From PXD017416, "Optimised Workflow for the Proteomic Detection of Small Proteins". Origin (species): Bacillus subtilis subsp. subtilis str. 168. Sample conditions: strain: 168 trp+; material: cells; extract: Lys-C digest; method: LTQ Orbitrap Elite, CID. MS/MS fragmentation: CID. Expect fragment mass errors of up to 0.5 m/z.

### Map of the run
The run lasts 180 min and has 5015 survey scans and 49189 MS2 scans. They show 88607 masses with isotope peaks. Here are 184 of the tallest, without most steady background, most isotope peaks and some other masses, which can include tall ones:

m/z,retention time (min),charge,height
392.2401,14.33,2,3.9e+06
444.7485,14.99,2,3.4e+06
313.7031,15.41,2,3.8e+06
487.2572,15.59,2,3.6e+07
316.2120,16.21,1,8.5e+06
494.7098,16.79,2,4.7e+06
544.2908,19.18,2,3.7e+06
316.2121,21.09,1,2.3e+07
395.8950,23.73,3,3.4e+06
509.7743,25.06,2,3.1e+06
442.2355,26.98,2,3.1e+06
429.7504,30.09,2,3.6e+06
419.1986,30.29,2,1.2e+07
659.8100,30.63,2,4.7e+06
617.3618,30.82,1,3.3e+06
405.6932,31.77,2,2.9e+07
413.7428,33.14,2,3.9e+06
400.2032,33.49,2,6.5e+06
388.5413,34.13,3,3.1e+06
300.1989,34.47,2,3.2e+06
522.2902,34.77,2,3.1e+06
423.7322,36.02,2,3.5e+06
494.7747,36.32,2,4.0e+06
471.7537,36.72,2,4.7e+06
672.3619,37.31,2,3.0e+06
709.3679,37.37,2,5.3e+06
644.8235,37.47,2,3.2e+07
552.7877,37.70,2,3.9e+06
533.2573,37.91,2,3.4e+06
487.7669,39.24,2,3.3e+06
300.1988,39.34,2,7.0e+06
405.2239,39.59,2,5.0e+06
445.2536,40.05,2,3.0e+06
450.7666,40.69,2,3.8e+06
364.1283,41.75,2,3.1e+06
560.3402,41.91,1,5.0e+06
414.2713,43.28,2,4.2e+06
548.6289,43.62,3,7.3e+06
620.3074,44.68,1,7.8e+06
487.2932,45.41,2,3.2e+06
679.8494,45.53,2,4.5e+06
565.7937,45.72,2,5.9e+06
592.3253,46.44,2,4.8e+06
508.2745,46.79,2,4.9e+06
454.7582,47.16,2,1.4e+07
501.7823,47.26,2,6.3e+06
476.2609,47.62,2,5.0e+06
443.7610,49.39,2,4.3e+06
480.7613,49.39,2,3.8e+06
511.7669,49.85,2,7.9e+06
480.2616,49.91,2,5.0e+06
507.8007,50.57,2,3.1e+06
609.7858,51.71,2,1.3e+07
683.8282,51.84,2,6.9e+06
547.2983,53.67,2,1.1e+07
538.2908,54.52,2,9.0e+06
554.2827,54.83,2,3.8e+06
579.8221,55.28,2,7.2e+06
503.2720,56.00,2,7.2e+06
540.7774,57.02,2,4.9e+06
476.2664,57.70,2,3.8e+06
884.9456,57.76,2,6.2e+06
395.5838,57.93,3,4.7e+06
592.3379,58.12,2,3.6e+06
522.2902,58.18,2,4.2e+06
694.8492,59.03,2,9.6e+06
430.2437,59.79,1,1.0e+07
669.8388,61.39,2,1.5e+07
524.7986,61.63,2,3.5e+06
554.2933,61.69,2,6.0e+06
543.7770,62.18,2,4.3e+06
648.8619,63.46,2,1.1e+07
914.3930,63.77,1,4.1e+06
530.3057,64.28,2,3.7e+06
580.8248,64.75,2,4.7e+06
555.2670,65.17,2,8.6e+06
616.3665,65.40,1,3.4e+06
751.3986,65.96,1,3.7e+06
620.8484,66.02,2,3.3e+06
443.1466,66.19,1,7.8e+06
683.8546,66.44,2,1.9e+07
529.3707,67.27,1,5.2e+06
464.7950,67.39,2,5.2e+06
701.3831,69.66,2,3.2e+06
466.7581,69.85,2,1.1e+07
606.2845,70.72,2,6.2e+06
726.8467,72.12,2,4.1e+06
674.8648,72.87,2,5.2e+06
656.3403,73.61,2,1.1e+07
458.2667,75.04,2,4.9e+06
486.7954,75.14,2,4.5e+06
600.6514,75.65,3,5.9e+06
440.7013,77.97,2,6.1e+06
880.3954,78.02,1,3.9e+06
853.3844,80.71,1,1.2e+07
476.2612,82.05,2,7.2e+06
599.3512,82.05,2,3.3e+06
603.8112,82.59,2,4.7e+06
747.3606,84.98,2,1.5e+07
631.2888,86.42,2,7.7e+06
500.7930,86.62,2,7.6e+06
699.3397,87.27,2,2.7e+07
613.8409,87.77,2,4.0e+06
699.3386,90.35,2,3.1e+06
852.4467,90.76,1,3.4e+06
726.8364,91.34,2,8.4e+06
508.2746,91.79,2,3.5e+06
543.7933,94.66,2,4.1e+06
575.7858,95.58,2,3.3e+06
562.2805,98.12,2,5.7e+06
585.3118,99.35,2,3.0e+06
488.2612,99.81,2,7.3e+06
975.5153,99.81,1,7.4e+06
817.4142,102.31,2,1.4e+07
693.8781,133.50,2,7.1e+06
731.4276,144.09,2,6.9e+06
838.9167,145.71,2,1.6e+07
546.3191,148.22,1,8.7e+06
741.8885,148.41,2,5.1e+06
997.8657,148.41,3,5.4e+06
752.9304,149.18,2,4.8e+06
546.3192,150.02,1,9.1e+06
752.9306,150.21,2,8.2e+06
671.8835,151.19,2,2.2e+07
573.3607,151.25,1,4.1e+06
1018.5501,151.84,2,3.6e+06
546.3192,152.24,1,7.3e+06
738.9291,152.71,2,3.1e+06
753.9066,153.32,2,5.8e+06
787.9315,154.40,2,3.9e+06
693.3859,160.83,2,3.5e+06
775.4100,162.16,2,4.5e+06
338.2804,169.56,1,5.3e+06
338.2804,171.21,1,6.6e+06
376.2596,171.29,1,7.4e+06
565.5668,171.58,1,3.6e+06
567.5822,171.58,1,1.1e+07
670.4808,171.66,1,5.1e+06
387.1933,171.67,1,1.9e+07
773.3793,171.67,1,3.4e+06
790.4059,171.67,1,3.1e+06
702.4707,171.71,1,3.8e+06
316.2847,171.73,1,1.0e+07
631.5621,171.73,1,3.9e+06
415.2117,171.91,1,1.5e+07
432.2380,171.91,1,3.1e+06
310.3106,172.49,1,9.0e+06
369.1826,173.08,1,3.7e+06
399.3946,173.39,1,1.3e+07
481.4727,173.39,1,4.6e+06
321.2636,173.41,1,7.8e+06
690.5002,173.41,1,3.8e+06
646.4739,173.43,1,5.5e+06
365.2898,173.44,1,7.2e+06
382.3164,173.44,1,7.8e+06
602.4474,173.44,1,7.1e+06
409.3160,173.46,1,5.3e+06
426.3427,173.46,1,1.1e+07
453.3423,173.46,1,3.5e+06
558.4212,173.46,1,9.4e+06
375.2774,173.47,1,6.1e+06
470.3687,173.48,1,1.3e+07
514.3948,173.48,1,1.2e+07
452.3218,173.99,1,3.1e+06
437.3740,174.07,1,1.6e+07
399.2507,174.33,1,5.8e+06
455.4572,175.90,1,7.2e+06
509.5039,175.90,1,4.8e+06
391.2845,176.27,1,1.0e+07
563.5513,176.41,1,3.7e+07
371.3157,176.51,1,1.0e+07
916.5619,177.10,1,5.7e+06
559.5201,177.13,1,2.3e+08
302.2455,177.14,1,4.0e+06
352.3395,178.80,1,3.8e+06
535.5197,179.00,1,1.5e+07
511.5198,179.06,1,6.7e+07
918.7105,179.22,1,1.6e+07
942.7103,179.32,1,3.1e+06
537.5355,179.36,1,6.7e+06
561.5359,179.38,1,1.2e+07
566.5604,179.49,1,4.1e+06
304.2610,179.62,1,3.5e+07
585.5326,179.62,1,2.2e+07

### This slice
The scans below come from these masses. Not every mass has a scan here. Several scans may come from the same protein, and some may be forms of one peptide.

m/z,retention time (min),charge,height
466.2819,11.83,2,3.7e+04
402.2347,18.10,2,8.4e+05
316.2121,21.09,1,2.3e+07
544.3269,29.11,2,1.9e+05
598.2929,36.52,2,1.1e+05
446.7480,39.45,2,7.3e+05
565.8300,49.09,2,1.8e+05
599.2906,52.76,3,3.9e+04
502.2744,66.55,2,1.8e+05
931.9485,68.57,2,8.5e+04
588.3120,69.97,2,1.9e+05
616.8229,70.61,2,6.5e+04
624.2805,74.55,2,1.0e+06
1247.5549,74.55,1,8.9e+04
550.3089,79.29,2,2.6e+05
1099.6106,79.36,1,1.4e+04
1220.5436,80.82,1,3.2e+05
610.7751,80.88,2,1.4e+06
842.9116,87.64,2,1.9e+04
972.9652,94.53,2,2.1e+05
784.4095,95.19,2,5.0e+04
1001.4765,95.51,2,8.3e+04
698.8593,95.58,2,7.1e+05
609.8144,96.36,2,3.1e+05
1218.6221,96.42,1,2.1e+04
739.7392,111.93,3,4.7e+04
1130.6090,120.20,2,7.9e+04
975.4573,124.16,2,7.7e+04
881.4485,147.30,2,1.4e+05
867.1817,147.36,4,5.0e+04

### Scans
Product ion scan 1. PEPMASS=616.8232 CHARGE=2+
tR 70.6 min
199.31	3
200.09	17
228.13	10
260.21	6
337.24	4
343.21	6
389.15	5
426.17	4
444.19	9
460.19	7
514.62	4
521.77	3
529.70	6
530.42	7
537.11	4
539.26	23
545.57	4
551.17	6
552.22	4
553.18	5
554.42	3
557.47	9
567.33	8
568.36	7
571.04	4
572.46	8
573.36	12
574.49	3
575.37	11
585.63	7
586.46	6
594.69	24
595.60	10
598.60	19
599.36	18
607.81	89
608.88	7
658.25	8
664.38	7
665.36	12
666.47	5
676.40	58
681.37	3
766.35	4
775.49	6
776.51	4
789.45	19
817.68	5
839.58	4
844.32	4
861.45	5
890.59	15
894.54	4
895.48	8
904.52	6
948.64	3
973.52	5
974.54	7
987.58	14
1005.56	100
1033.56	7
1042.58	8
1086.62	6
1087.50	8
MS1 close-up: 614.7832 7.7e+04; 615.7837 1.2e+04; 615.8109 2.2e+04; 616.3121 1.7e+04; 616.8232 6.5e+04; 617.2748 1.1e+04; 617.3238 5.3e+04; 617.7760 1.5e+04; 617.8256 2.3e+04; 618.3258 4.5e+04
Fragment matches: 260.21 (y2 +IK), 389.15 (y3 +E), 460.19 (y4 +A), 575.37 (y5 +D), 676.40 (y6 +T), 789.45 (y7 +I), 890.59 (y8 +T), 1005.56 (y9 +D), 228.13 (b2 +[Carbamidomethyl]-GI), 343.21 (b3 +D), 444.19 (b4 +T), 557.47 (b5 +I), 973.52 (b9), 1086.62 (b10 +I), 987.58 (y9-18), 426.17 (b4-18), 539.26 (b5-18), 200.09 (a2), 607.81 (p-18^2)
Best hit: [Carbamidomethyl]-GIDTITDAEIK
Confidence in the match: 70%
Other contenders: none close
Protein: Uncharacterized protein YqaP (yqaP, P45913), if the peptide is right

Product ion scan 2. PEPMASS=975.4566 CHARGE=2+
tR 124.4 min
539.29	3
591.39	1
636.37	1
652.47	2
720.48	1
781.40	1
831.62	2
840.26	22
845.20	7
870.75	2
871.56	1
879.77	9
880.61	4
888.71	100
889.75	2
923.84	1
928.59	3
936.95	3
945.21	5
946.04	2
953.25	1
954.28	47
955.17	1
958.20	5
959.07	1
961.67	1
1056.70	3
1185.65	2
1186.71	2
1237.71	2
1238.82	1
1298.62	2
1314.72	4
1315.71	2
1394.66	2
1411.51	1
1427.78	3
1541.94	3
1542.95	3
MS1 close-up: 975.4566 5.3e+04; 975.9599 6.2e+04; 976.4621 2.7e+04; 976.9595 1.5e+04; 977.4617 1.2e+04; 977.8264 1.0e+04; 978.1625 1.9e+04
Fragment matches: 539.29 (y4), 652.47 (y5 +I), 928.59 (y7 +FE), 1056.70 (y8 +Q), 1185.65 (y9 +E), 1314.72 (y10 +E), 1427.78 (y11 +L), 1541.94 (y12 +N), 840.26 (y13^2 +H), 888.71 (y14^2 +P), 636.37 (b5), 1298.62 (b10), 879.77 (y14-18^2), 1186.71 (y9 13C), 1315.71 (y10 13C), 1542.95 (y12 13C)
Best hit: [Carbamyl]-MPHNLEEQFEIYTQK
Confidence in the match: 85%
Other contenders: none close
Protein: Pyruvate dehydrogenase E1 component subunit alpha (pdhA, P21881)

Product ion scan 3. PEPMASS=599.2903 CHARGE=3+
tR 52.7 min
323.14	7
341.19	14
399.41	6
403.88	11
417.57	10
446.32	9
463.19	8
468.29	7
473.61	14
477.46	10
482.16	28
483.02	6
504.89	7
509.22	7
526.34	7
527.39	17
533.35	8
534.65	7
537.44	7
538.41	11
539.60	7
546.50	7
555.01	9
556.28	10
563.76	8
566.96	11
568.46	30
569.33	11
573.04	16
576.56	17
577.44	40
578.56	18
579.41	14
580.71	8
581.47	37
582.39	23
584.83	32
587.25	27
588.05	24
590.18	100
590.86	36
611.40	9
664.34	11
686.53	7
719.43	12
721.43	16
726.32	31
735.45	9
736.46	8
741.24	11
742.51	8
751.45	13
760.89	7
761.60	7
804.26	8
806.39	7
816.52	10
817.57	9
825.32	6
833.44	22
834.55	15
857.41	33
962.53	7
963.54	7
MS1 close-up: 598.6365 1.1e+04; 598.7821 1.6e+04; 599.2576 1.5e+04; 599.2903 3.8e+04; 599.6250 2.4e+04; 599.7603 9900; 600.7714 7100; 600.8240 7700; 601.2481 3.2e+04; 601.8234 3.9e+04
Fragment matches: 590.18 (y4), 719.43 (y5 +E), 833.44 (y6 +N), 962.53 (y7 +E), 538.41 (y8^2 +I), 721.43 (b5), 761.60 (b11^2), 417.57 (y6^2 or b6^2), 482.16 (b7^2 or y7^2), 816.52 (b6-18 or b12-18^2)
Best hit: YRTK[Carbamyl]EIENEWEQK
Confidence in the match: 40%
Other contenders: [Carbamyl]-YRTKEIENEWEQK, 35%
Too few site-determining ions to place the modification firmly.
Protein: Pyruvate dehydrogenase E1 component subunit alpha (pdhA, P21881), if the peptide is right

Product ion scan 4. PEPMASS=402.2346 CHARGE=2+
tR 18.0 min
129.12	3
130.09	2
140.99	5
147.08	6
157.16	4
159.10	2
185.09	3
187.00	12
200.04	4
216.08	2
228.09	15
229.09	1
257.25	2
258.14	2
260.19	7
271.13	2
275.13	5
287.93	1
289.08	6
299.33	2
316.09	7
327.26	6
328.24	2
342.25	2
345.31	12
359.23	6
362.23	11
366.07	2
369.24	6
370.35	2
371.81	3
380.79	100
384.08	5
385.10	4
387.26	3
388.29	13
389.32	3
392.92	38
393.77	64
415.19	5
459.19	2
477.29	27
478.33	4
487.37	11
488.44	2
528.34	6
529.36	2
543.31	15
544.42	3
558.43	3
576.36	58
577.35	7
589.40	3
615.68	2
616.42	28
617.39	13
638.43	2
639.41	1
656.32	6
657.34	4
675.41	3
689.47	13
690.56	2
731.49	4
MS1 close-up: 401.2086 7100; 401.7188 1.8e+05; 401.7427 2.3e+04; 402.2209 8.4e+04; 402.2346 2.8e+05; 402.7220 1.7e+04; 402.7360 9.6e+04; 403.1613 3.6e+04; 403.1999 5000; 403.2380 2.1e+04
Fragment matches: 147.08 (y1 +K), 362.23 (y3 +SK), 477.29 (y4 +D), 576.36 (y5 +V), 689.47 (y6 +I), 228.09 (b2 +[Carbamyl]-AI), 327.26 (b3 +V), 129.12 (y1-18), 459.19 (y4-18), 558.43 (y5-18), 345.31 (y6^2 or y3-17), 392.92 (p-18^2), 478.33 (y4 13C), 577.35 (y5 13C), 690.56 (y6 13C)
Best hit: [Carbamyl]-AIVDSKK
Confidence in the match: 85%
Other contenders: none close
Protein: Pyruvate dehydrogenase E1 component subunit alpha (pdhA, P21881)

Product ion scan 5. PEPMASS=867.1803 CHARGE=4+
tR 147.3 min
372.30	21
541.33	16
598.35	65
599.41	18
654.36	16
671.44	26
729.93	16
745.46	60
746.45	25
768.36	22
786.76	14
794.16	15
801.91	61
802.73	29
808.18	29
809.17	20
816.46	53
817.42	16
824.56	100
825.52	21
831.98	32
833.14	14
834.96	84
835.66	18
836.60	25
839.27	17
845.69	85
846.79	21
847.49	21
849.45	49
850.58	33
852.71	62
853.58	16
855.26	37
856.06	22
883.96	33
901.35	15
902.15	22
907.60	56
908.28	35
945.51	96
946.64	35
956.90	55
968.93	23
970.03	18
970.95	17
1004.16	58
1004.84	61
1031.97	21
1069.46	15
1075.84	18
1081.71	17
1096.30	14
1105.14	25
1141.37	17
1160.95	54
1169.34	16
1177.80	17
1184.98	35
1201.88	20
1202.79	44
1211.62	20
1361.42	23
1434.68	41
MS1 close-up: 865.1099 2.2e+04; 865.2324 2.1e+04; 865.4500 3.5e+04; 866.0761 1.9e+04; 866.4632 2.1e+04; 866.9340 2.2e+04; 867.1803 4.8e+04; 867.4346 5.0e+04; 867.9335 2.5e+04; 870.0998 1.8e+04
Fragment matches: 372.30 (y3 +PQK), 598.35 (y5 +PE), 745.46 (y6 +F), 816.46 (y7 +A), 945.51 (y8 +E), 729.93 (y13^2), 1177.80 (y21^2), 824.56 (b7), 968.93 (b17^2), 1004.16 (b18^2 +A), 1096.30 (b20^2 +PS), 1160.95 (b21^2 +E), 883.96 (b24^3 +TVE), 907.60 (b25^3 +A), 1434.68 (b26^2 +F), 956.90 (b26^3), 845.69 (b15-18^2), 599.41 (y5 13C), 746.45 (y6 13C), 817.42 (y7 13C), 825.52 (b7 13C), 946.64 (y8 13C)
Best hit: IFAELLHEGTQFHPSLDAPSETVEAFPEPQK as its M+1 isotope
Confidence in the match: 45%
Other contenders: IFAELLHEGTQ[Deamidated]FHPSLDAPSETVEAFPEPQK, 30%
The extra dalton could be deamidation or an isotope peak.
Protein: Uncharacterized protein YqaP (yqaP, P45913), if the peptide is right

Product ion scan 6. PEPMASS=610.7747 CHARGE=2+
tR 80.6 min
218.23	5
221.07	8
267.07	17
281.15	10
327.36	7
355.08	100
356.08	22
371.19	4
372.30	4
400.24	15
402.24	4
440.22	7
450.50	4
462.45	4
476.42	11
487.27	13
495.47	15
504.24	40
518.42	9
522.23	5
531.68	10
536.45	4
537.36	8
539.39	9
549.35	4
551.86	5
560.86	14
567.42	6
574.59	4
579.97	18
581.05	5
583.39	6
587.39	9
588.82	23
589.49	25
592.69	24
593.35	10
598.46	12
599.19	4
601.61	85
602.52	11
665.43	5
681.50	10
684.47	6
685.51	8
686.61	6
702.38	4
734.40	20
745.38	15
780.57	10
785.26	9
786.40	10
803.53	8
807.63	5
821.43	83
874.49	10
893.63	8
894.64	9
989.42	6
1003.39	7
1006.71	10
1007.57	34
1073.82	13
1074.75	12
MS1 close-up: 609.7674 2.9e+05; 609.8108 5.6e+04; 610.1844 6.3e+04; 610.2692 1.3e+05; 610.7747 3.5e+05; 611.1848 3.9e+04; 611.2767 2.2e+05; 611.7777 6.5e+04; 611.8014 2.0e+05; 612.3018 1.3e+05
Fragment matches: 218.23 (y2 +AK), 476.42 (y4 +EE), 734.40 (y6 +EE), 821.43 (y7 +S), 1007.57 (y8 +W), 504.24 (y8^2), 560.86 (y9^2 +L), 400.24 (b3 +[Carbamyl]-GLW), 487.27 (b4 +S), 745.38 (b6 +EE), 874.49 (b7 +E), 1003.39 (b8 +E), 402.24 (y7-18^2), 989.42 (y8-18), 495.47 (y8-18^2), 551.86 (y9-18^2), 372.30 (a3), 601.61 (p-18^2)
Best hit: [Carbamyl]-GLWSEEEEAK
Confidence in the match: 90%
Other contenders: none close
Protein: Pyruvate dehydrogenase E1 component subunit alpha (pdhA, P21881)

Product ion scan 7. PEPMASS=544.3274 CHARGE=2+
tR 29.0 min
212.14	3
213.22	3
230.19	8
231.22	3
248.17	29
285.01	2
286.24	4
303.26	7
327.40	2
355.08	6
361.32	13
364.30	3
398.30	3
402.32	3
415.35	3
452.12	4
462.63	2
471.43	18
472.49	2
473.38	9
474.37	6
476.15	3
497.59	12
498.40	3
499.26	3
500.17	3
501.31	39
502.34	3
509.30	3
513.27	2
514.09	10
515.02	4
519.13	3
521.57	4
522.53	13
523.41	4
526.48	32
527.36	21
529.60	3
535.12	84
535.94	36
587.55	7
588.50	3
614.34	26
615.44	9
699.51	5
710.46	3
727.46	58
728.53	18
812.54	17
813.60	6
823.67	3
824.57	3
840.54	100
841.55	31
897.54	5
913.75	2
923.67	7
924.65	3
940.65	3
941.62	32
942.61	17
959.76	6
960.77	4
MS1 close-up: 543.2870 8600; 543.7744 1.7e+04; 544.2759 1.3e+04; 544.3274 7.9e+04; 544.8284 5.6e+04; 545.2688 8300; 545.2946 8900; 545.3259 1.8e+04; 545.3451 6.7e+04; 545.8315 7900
Fragment matches: 248.17 (y2 +TK), 361.32 (y3 +I), 587.55 (y5 +LL), 501.31 (b4), 614.34 (b5 +L), 727.46 (b6 +L), 840.54 (b7 +I), 941.62 (b8 +T), 471.43 (b8^2), 230.19 (y2-18), 710.46 (b6-17), 923.67 (b8-18), 473.38 (a4), 812.54 (a7), 535.12 (p-18^2), 502.34 (b4 13C), 588.50 (y5 13C), 615.44 (b5 13C), 728.53 (b6 13C), 841.55 (b7 13C), 942.61 (b8 13C)
Best hit: RSQELLITK
Confidence in the match: 99%
Other contenders: none close
Protein: Uncharacterized protein YqaP (yqaP, P45913)

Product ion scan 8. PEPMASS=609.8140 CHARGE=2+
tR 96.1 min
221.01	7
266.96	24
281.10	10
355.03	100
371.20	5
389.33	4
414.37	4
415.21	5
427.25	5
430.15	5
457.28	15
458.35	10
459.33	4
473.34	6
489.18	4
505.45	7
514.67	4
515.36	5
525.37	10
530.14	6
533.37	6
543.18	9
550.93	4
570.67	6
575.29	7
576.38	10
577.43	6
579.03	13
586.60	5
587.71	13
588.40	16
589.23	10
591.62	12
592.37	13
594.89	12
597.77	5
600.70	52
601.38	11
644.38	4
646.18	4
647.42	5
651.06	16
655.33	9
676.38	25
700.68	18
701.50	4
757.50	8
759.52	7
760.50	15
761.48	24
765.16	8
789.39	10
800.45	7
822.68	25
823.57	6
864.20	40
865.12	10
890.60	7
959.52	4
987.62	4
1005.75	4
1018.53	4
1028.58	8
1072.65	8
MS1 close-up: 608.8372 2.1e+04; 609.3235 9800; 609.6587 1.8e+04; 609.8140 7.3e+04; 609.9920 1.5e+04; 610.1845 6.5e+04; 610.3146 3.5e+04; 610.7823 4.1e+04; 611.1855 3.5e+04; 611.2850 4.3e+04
Fragment matches: 389.33 (y3 +EIK), 575.29 (y5 +DA), 676.38 (y6 +T), 789.39 (y7 +I), 890.60 (y8 +T), 430.15 (b4), 543.18 (b5 +I), 644.38 (b6 +T), 759.52 (b7 +D), 959.52 (b9 +AE), 1072.65 (b10 +I), 371.20 (y3-18), 987.62 (y9-18), 525.37 (b5-18), 515.36 (a5), 600.70 (p-18^2)
Best hit: [Carbamyl]-GIDTITDAEIK
Confidence in the match: 85%
Other contenders: none close
Protein: Uncharacterized protein YqaP (yqaP, P45913)

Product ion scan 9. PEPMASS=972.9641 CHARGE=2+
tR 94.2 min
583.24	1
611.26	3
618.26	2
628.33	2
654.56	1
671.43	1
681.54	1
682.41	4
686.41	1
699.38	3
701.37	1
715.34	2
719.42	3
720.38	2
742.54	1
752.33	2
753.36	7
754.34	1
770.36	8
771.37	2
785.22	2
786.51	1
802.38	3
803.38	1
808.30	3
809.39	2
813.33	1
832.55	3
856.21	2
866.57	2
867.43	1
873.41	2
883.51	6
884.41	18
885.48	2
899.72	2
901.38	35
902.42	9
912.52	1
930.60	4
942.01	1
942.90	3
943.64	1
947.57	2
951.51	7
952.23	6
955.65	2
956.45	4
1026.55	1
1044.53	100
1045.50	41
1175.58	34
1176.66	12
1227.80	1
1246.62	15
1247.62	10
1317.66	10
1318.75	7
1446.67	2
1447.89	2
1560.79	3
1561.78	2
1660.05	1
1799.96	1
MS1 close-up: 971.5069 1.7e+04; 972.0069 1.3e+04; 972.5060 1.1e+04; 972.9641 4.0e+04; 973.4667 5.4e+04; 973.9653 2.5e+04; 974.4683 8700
Fragment matches: 719.42 (y6), 832.55 (y7 +L), 947.57 (y8 +D), 1044.53 (y9 +P), 1175.58 (y10 +M), 1246.62 (y11 +A), 1317.66 (y12 +A), 1560.79 (y14 +NE), 699.38 (b7), 770.36 (b8 +A), 901.38 (b9 +M), 930.60 (y8-17), 611.26 (b6-17), 682.41 (b7-17), 753.36 (b8-17), 883.51 (b9-18), 884.41 (b9-17), 720.38 (y6 13C), 754.34 (b8-17 13C), 771.37 (b8 13C), 885.48 (b9-17 13C), 902.42 (b9 13C), 1045.50 (y9 13C), 1176.66 (y10 13C), 1247.62 (y11 13C), 1318.75 (y12 13C), 1561.78 (y14 13C)
Best hit: GEVVNEAAMPDLTDDQLK
Confidence in the match: 99%
Other contenders: none close
Protein: Pyruvate dehydrogenase E1 component subunit alpha (pdhA, P21881)

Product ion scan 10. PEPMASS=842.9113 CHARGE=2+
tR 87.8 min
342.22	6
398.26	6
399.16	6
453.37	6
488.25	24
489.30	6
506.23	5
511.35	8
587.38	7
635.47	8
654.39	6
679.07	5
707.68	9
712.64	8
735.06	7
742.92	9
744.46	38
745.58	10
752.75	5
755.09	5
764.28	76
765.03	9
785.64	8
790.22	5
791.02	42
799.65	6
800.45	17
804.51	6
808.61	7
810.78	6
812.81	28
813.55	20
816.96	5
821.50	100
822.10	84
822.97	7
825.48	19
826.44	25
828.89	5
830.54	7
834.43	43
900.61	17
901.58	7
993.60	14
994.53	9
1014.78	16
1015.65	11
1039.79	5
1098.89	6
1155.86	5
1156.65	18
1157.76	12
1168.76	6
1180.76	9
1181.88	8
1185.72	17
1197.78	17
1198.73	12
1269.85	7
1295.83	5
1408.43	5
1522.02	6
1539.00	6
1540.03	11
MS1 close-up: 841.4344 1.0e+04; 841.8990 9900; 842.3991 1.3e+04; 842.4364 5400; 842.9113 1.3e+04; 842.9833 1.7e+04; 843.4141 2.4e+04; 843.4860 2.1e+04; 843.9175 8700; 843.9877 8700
Fragment matches: 488.25 (y4), 587.38 (y5 +V), 830.54 (y7 +SR), 993.60 (y8 +Y), 1156.65 (y9 +Y), 1269.85 (y10 +I), 635.47 (y10^2), 679.07 (y11^2 +S), 707.68 (y12^2 +G), 764.28 (y13^2 +L), 1197.78 (b10), 1539.00 (b13 +PED), 813.55 (y7-17), 398.26 (b4-18), 511.35 (b5-18), 1180.76 (b10-17), 489.30 (y4 13C), 994.53 (y8 13C), 1157.76 (y9 13C), 1181.88 (b10-17 13C), 1198.73 (b10 13C)
Best hit: [Carbamyl]-DLGSIYYSRVPEDK
Confidence in the match: 80%
Other contenders: none close
Protein: Uncharacterized protein YqaP (yqaP, P45913), if the peptide is right

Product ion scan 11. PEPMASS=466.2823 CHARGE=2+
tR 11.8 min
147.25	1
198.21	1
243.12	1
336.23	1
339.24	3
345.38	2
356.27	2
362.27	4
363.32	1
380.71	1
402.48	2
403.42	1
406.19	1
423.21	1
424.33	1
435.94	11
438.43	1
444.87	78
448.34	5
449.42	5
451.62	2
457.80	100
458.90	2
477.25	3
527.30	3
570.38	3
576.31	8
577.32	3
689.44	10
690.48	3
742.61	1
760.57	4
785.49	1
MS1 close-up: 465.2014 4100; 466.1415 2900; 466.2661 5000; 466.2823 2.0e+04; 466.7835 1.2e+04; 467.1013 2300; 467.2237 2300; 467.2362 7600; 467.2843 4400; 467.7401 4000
Relative to scan 4, this peptide measures about 128.10 Da heavier. The peaks in common include that scan's y3, y4, y5 and y6. Moved by the same mass: scan 4's b2 to 356.27 (b3 here).
Fragment matches: 362.27 (y3 +SKK), 477.25 (y4 +D), 576.31 (y5 +V), 689.44 (y6 +I), 760.57 (y7 +A), 356.27 (b3 +[Carbamyl]-KAI), 570.38 (b5 +VD), 785.49 (b7 +SK), 339.24 (b3-17), 363.32 (y3 13C), 577.32 (y5 13C), 690.48 (y6 13C)
Best hit: [Carbamyl]-KAIVDSKK
Confidence in the match: 75%
Other contenders: K[Carbamyl]AIVDSKK, 15%
Too few site-determining ions to place the modification firmly.
Protein: Pyruvate dehydrogenase E1 component subunit alpha (pdhA, P21881)

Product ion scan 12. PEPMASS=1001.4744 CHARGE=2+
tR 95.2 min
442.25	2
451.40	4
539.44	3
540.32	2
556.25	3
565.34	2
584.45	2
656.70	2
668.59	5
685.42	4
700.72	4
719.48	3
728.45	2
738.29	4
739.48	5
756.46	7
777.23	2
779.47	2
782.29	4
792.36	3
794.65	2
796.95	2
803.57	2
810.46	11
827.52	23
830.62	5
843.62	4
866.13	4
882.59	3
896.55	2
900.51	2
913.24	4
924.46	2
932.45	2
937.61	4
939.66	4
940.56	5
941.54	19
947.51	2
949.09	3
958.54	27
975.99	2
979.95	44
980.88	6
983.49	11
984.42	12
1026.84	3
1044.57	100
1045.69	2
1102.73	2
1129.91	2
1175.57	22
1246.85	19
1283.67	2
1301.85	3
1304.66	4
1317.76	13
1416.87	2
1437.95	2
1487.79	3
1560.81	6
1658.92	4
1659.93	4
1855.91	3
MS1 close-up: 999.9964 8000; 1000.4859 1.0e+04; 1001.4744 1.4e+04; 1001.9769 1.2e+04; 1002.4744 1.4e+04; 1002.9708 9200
Compared with scan 9, the neutral mass is about 57.02 Da heavier. The peaks in common include that scan's y6, y8, y9, y10, y11, y12 and y14. Moved by the same mass: scan 9's b7 to 756.46, b8 to 827.52, b9 to 958.54.
Fragment matches: 719.48 (y6), 947.51 (y8 +DL), 1044.57 (y9 +P), 1175.57 (y10 +M), 1246.85 (y11 +A), 1317.76 (y12 +A), 1560.81 (y14 +NE), 830.62 (y15^2 +V), 442.25 (b4), 556.25 (b5 +N), 685.42 (b6 +E), 756.46 (b7 +A), 827.52 (b8 +A), 958.54 (b9 +M), 1283.67 (b12 +PDL), 1855.91 (b17), 539.44 (b5-17), 739.48 (b7-17), 810.46 (b8-17), 940.56 (b9-18), 941.54 (b9-17), 728.45 (a7), 1045.69 (y9 13C)
Best hit: [Carbamidomethyl]-GEVVNEAAMPDLTDDQLK
Confidence in the match: 65%
Other contenders: none close
Protein: Pyruvate dehydrogenase E1 component subunit alpha (pdhA, P21881), if the peptide is right

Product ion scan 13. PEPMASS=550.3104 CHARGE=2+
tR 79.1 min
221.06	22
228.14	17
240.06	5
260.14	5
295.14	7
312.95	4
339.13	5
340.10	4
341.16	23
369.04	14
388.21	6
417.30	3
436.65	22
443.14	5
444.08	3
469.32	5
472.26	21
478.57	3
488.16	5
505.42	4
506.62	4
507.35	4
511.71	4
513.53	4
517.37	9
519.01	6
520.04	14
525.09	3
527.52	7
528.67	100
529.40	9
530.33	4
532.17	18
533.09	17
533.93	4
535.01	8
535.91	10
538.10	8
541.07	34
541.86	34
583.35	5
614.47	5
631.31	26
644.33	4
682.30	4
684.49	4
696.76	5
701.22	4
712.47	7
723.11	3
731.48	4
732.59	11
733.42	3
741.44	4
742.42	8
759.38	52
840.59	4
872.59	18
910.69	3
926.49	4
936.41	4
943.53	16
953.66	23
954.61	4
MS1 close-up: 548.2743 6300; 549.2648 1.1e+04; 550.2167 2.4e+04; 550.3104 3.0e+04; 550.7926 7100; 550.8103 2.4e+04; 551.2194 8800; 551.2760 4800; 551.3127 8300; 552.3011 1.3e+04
Fragment matches: 260.14 (y2 +LK), 388.21 (y3 +Q), 517.37 (y4 +E), 631.31 (y5 +N), 759.38 (y6 +Q), 872.59 (y7 +L), 436.65 (y7^2), 943.53 (y8 +A), 472.26 (y8^2), 228.14 (b2 +[Carbamyl]-LA), 341.16 (b3 +L), 469.32 (b4 +Q), 583.35 (b5 +N), 712.47 (b6 +E), 840.59 (b7 +Q), 953.66 (b8 +L), 741.44 (y6-18), 742.42 (y6-17), 926.49 (y8-17), 936.41 (b8-17), 541.07 (p-18^2), 954.61 (b8 13C)
Best hit: [Carbamyl]-LALQNEQLK
Confidence in the match: 90%
Other contenders: none close
Protein: Uncharacterized protein YqaP (yqaP, P45913)

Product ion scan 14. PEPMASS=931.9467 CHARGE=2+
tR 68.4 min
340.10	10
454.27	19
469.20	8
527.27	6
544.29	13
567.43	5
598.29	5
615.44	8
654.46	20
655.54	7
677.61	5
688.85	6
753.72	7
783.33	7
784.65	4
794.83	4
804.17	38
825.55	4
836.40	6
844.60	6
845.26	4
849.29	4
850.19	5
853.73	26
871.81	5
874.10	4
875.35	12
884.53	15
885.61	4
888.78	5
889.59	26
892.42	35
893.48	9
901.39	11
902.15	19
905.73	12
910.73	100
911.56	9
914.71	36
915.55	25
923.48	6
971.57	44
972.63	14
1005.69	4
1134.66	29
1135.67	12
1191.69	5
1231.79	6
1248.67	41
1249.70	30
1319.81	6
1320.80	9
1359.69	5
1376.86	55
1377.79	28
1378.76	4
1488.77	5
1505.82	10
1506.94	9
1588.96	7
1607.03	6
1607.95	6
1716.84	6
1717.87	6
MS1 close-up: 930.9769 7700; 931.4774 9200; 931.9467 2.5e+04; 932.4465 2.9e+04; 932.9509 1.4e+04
Fragment matches: 454.27 (y4), 567.43 (y5 +I), 654.46 (y6 +S), 884.53 (y8 +TE), 971.57 (y9 +S), 1134.66 (y10 +Y), 1248.67 (y11 +N), 1319.81 (y12 +A), 1376.86 (y13 +G), 688.85 (y13^2), 1505.82 (y14 +E), 804.17 (y15^2 +T), 853.73 (y16^2 +V), 544.29 (b5), 615.44 (b6 +A), 892.42 (b8 +NY), 1716.84 (b16), 1231.79 (y11-17), 1359.69 (y13-17), 1488.77 (y14-17), 844.60 (y16-18^2), 340.10 (b3-18), 469.20 (b4-18), 527.27 (b5-17), 598.29 (b6-17), 875.35 (b8-17), 655.54 (y6 13C), 885.61 (y8 13C), 893.48 (b8 13C), 972.63 (y9 13C), 1135.67 (y10 13C), 1249.70 (y11 13C), 1377.79 (y13 13C), 1506.94 (y14 13C), 1717.87 (b16 13C)
Best hit: [Carbamyl]-NVTEGANYSTESIGHIK
Confidence in the match: 85%
Other contenders: none close
Protein: Uncharacterized protein YqaP (yqaP, P45913)

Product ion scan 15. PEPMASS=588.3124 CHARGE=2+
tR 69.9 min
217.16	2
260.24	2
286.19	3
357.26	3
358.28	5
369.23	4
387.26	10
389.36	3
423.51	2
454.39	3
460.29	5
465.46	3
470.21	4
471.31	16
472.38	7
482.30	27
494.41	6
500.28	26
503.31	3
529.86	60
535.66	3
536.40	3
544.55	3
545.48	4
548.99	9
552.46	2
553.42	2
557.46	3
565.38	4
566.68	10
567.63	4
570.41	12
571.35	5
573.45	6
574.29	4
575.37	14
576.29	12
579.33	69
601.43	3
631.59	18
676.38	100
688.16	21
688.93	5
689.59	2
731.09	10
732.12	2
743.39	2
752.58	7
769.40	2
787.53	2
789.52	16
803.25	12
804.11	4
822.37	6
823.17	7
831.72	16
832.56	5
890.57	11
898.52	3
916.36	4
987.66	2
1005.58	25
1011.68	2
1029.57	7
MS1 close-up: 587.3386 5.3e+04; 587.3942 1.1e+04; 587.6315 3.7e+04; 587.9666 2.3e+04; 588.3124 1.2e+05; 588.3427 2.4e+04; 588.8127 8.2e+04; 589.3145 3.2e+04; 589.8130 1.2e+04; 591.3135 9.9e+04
Relative to scan 8, this peptide measures about 43.00 Da lighter. The peaks in common include scan 8's y3, y5, y6, y7 and y8. Moved by the same mass: scan 8's b4 to 387.26, b5 to 500.28, b6 to 601.43, b10 to 1029.57.
Fragment matches: 260.24 (y2 +IK), 389.36 (y3 +E), 460.29 (y4 +A), 575.37 (y5 +D), 676.38 (y6 +T), 789.52 (y7 +I), 890.57 (y8 +T), 1005.58 (y9 +D), 503.31 (y9^2), 286.19 (b3 +GID), 387.26 (b4 +T), 500.28 (b5 +I), 601.43 (b6 +T), 787.53 (b8 +DA), 1029.57 (b10 +EI), 369.23 (b4-18), 482.30 (b5-18), 769.40 (b8-18), 898.52 (b9-18), 579.33 (p-18^2)
Best hit: GIDTITDAEIK
Confidence in the match: 99%
Other contenders: none close
Protein: Uncharacterized protein YqaP (yqaP, P45913)

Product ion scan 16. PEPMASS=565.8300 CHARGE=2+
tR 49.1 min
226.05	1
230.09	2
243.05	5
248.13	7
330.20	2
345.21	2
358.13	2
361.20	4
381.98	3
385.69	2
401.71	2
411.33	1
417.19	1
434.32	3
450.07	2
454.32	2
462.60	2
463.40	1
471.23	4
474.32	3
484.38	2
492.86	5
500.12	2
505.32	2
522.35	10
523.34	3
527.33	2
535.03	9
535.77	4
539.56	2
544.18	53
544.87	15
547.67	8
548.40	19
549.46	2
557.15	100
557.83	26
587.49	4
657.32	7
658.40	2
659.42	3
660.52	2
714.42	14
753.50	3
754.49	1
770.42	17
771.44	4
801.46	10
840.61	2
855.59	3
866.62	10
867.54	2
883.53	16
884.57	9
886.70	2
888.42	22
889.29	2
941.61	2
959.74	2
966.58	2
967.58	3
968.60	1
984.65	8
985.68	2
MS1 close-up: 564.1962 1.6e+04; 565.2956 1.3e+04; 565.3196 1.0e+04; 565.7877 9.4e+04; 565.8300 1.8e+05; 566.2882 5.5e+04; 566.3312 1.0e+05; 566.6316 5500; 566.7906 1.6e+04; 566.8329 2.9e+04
Relative to scan 7, this peptide measures about 43.01 Da heavier. Recurring here: scan 7's y2, y3 and y5. Moved by the same mass: scan 7's b4 to 544.18, b5 to 657.32, b6 to 770.42, b7 to 883.53, b8 to 984.65.
Fragment matches: 248.13 (y2 +TK), 361.20 (y3 +I), 474.32 (y4 +L), 587.49 (y5 +L), 544.18 (b4), 657.32 (b5 +L), 770.42 (b6 +L), 883.53 (b7 +I), 984.65 (b8 +T), 230.09 (y2-18), 753.50 (b6-17), 866.62 (b7-17), 967.58 (b8-17), 855.59 (a7), 557.15 (p-18^2), 658.40 (b5 13C), 754.49 (b6-17 13C), 771.44 (b6 13C), 867.54 (b7-17 13C), 884.57 (b7 13C), 968.60 (b8-17 13C), 985.68 (b8 13C)
Best hit: [Carbamyl]-RSQELLITK
Confidence in the match: 65%
Other contenders: none close
Protein: Uncharacterized protein YqaP (yqaP, P45913), if the peptide is right

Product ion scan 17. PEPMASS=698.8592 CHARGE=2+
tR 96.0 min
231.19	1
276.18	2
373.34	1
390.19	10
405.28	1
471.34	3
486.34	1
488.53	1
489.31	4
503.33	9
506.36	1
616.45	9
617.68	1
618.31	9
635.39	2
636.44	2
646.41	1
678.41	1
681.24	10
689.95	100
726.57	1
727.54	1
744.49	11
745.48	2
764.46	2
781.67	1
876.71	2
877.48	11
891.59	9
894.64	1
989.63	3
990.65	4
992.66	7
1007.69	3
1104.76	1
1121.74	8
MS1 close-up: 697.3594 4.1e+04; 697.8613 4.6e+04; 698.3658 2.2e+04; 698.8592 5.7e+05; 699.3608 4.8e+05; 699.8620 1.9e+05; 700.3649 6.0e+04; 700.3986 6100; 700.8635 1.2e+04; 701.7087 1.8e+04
Fragment matches: 390.19 (y3 +NEK), 503.33 (y4 +L), 616.45 (y5 +I), 744.49 (y6 +Q), 891.59 (y7 +F), 992.66 (y8 +T), 1007.69 (b8), 489.31 (b4-17), 636.44 (b5-17), 876.71 (b7-18), 877.48 (b7-17), 989.63 (b8-18), 990.65 (b8-17), 689.95 (p-18^2), 745.48 (y6 13C)
Best hit: QFETFQILNEK
Confidence in the match: 99%
Other contenders: none close
Protein: Pyruvate dehydrogenase E1 component subunit alpha (pdhA, P21881)

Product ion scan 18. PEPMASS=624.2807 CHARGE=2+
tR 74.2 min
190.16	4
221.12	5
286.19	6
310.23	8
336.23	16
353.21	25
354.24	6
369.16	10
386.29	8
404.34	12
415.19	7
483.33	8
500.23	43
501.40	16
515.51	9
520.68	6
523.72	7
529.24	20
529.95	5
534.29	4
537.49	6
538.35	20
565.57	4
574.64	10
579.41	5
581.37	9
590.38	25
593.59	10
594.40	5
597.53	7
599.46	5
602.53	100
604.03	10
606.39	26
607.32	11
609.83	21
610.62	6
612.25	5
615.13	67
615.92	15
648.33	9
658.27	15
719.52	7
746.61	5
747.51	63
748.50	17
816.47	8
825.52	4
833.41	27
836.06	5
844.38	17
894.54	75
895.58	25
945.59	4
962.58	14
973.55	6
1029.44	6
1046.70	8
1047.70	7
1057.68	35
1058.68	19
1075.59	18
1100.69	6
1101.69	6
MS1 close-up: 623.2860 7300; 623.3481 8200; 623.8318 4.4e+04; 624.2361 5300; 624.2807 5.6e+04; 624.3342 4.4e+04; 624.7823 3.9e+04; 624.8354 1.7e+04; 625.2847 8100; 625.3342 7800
Fragment matches: 404.34 (y3 +EQK), 590.38 (y4 +W), 719.52 (y5 +E), 833.41 (y6 +N), 962.58 (y7 +E), 1075.59 (y8 +I), 538.35 (y8^2), 286.19 (b2 +[Carbamyl]-EI), 415.19 (b3 +E), 529.24 (b4 +N), 658.27 (b5 +E), 844.38 (b6 +W), 973.55 (b7 +E), 386.29 (y3-18), 615.13 (p-18^2)
Best hit: [Carbamyl]-EIENEWEQK
Confidence in the match: 90%
Other contenders: none close
Protein: Pyruvate dehydrogenase E1 component subunit alpha (pdhA, P21881)

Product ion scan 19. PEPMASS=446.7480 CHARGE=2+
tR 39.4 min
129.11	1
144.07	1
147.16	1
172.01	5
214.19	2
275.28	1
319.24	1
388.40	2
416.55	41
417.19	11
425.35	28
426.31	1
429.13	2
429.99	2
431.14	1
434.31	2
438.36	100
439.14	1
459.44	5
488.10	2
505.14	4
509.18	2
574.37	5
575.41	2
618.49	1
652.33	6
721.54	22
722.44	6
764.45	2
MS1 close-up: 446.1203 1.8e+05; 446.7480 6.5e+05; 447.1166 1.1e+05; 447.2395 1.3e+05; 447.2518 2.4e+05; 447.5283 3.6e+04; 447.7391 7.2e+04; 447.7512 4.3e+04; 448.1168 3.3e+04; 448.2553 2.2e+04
Fragment matches: 147.16 (y1 +K), 275.28 (y2 +K), 388.40 (y3 +I), 459.44 (y4 +A), 574.37 (y5 +D), 721.54 (y6 +F), 434.31 (b3 +[Carbamyl]-QFD), 417.19 (b3-17), 575.41 (y5 13C), 722.44 (y6 13C)
Best hit: [Carbamyl]-QFDAIKK
Confidence in the match: 85%
Other contenders: none close
Protein: Pyruvate dehydrogenase E1 component subunit alpha (pdhA, P21881)

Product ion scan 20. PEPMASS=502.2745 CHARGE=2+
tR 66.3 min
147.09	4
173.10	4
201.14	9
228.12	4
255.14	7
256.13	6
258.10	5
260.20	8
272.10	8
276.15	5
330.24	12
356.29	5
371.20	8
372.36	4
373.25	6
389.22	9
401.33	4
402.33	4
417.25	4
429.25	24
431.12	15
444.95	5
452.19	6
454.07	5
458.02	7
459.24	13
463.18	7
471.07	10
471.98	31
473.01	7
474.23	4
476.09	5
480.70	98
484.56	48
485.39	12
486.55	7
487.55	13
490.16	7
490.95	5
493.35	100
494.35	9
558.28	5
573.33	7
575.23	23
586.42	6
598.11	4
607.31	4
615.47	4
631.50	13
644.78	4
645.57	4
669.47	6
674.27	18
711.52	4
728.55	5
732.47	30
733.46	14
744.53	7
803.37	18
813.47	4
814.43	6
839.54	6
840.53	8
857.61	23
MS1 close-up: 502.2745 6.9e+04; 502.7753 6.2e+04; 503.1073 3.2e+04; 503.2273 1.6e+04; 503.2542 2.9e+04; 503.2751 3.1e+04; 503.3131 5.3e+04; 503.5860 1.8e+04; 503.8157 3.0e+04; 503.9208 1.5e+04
Fragment matches: 147.09 (y1 +K), 276.15 (y2 +E), 389.22 (y3 +I), 490.16 (y4 +T), 732.47 (y6 +IE), 272.10 (b2 +RD), 615.47 (b5 +IET), 728.55 (b6 +I), 857.61 (b7 +E), 429.25 (b7^2), 371.20 (y3-18), 255.14 (b2-17), 711.52 (b6-17), 839.54 (b7-18), 840.53 (b7-17), 493.35 (p-18^2), 733.46 (y6 13C)
Best hit: RDIETIEK
Confidence in the match: 65%
Other contenders: none close

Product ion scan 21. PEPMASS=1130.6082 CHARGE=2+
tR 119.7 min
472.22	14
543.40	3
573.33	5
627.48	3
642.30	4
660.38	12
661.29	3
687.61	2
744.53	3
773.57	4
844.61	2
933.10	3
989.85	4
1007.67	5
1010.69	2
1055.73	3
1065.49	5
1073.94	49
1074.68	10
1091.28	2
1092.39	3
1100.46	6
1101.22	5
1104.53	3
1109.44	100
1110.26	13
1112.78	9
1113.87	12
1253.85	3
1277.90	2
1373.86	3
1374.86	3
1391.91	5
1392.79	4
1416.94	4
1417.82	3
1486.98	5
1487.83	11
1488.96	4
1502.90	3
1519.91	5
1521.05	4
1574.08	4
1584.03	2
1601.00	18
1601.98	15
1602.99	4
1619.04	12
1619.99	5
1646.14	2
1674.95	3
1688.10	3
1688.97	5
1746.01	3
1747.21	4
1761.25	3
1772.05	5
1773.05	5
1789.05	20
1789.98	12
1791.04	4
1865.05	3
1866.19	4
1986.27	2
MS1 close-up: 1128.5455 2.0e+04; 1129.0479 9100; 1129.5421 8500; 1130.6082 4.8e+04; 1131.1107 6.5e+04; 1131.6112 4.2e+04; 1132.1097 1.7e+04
Fragment matches: 472.22 (y4), 573.33 (y5 +T), 660.38 (y6 +S), 773.57 (y7 +I), 844.61 (y8 +A), 1007.67 (y9 +Y), 1277.90 (y11 +NR), 1391.91 (y12 +N), 1519.91 (y13 +Q), 1619.04 (y14 +V), 1865.05 (y16 +FV), 933.10 (y16^2), 1073.94 (y19^2 +PAI), 543.40 (b5), 1253.85 (b11), 1416.94 (b12 +Y), 1487.83 (b13 +A), 1601.00 (b14 +I), 1688.10 (b15 +S), 1789.05 (b16 +T), 1373.86 (y12-18), 1374.86 (y12-17), 1502.90 (y13-17), 1584.03 (b14-17), 1772.05 (b16-17), 661.29 (y6 13C), 1392.79 (y12 13C), 1417.82 (b12 13C), 1488.96 (b13 13C), 1521.05 (y13 13C), 1601.98 (b14 13C), 1619.99 (y14 13C), 1773.05 (b16-17 13C), 1789.98 (b16 13C), 1866.19 (y16 13C)
Best hit: [Carbamyl]-APAIFVVQNNRYAISTPVEK
Confidence in the match: 85%
Other contenders: none close
Protein: Pyruvate dehydrogenase E1 component subunit alpha (pdhA, P21881)

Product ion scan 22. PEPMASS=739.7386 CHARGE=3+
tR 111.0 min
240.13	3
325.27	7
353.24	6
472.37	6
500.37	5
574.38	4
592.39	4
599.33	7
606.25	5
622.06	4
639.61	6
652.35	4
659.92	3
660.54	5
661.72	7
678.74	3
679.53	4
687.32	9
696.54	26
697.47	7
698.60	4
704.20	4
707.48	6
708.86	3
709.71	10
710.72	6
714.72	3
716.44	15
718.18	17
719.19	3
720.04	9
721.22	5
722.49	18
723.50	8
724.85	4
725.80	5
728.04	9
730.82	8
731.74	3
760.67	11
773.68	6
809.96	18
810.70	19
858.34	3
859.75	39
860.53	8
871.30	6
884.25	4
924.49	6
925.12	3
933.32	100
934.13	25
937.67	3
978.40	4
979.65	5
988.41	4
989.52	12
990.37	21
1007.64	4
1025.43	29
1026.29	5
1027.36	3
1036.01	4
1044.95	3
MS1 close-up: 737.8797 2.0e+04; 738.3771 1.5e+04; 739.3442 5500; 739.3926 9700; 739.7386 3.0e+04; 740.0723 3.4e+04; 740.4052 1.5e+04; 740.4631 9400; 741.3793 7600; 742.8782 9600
Against scan 21, this peptide measures about 43.01 Da lighter. Recurring here: scan 21's y9 and y16^2. Shifted by that mass: scan 21's b5 to 500.37.
Fragment matches: 1007.64 (y9), 696.54 (y12^2 +NNR), 760.67 (y13^2 +Q), 809.96 (y14^2 +V), 859.75 (y15^2 +V), 933.32 (y16^2 +F), 1025.43 (y18^2 +AI), 716.44 (y19^3 +P), 240.13 (b3 +APA), 353.24 (b4 +I), 500.37 (b5 +F), 599.33 (b6 +V), 1036.01 (b19^2), 990.37 (y9-17), 687.32 (b12^2 or y12-18^2), 989.52 (y17^2 or y9-18)
Best hit: APAIFVVQNNRYAISTPVEK
Confidence in the match: 99%
Other contenders: none close
Protein: Pyruvate dehydrogenase E1 component subunit alpha (pdhA, P21881)

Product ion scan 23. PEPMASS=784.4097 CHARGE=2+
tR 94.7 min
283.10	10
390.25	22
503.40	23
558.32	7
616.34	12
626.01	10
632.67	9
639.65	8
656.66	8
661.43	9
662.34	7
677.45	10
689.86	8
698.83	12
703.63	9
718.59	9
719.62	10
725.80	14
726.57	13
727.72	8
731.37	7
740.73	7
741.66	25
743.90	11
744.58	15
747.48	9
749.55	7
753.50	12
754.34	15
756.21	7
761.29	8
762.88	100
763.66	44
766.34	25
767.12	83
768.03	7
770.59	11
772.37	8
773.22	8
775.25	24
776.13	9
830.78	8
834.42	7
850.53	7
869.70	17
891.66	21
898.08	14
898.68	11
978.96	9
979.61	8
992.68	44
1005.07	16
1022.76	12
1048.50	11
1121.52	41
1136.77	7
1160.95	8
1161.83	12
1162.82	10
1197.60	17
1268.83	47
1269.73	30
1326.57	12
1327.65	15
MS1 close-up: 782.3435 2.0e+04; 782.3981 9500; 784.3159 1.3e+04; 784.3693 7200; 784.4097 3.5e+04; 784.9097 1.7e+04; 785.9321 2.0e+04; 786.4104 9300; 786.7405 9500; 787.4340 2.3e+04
Against scan 17, the neutral mass is about 171.10 Da heavier. Shared peaks include scan 17's y3, y4, y6, y7 and y8.
Fragment matches: 390.25 (y3 +NEK), 503.40 (y4 +L), 744.58 (y6 +QI), 891.66 (y7 +F), 992.68 (y8 +T), 1121.52 (y9 +E), 1268.83 (y10 +F), 677.45 (b5), 558.32 (b4-18), 1269.73 (y10 13C)
Best hit: [Carbamyl]-KQFETFQILNEK
Confidence in the match: 75%
Other contenders: K[Carbamyl]QFETFQILNEK, 15%
Too few site-determining ions to place the modification firmly.
Protein: Pyruvate dehydrogenase E1 component subunit alpha (pdhA, P21881)

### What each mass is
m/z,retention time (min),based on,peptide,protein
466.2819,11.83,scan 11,[Carbamyl]-KAIVDSKK (site uncertain),pdhA
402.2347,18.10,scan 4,[Carbamyl]-AIVDSKK,pdhA
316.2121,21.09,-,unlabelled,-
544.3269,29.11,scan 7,RSQELLITK,yqaP
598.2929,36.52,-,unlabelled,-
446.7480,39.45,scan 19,[Carbamyl]-QFDAIKK,pdhA
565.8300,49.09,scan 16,[Carbamyl]-RSQELLITK (uncertain),"yqaP, if the peptide is right"
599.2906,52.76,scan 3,YRTK[Carbamyl]EIENEWEQK (only a guess),"pdhA, if the peptide is right"
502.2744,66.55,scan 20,RDIETIEK (uncertain),-
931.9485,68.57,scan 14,[Carbamyl]-NVTEGANYSTESIGHIK,yqaP
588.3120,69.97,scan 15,GIDTITDAEIK,yqaP
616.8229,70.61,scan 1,[Carbamidomethyl]-GIDTITDAEIK (uncertain),"yqaP, if the peptide is right"
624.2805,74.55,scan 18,[Carbamyl]-EIENEWEQK,pdhA
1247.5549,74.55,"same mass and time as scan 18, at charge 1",[Carbamyl]-EIENEWEQK,pdhA
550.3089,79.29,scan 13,[Carbamyl]-LALQNEQLK,yqaP
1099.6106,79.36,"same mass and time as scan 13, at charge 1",[Carbamyl]-LALQNEQLK,yqaP
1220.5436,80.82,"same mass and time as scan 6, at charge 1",[Carbamyl]-GLWSEEEEAK,pdhA
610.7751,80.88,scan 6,[Carbamyl]-GLWSEEEEAK,pdhA
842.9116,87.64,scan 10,[Carbamyl]-DLGSIYYSRVPEDK (uncertain),"yqaP, if the peptide is right"
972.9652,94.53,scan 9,GEVVNEAAMPDLTDDQLK,pdhA
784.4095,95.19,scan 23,[Carbamyl]-KQFETFQILNEK (site uncertain),pdhA
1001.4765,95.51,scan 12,[Carbamidomethyl]-GEVVNEAAMPDLTDDQLK (uncertain),"pdhA, if the peptide is right"
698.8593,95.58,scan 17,QFETFQILNEK,pdhA
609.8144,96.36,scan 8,[Carbamyl]-GIDTITDAEIK,yqaP
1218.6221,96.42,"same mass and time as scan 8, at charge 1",[Carbamyl]-GIDTITDAEIK,yqaP
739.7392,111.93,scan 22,APAIFVVQNNRYAISTPVEK,pdhA
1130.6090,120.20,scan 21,[Carbamyl]-APAIFVVQNNRYAISTPVEK,pdhA
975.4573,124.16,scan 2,[Carbamyl]-MPHNLEEQFEIYTQK,pdhA
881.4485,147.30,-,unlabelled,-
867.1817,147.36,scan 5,IFAELLHEGTQFHPSLDAPSETVEAFPEPQK as its M+1 isotope (only a guess),"yqaP, if the peptide is right"

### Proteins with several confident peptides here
- Scans 2, 4, 6, 9, 11, 17, 18, 19, 21, 22 and 23: 10 peptides of Pyruvate dehydrogenase E1 component subunit alpha (pdhA, P21881). These scans cover residues 7-50, 196-215, 288-296, 310-319 and 354-368 of its 371 residues. Scans 3 and 12 may belong here too.
- Scans 7, 8, 13, 14 and 15: 4 peptides of Uncharacterized protein YqaP (yqaP, P45913). These scans cover residues 189-197, 203-211 and 227-254 of its 309 residues. Scans 1, 5, 10 and 16 may belong here too.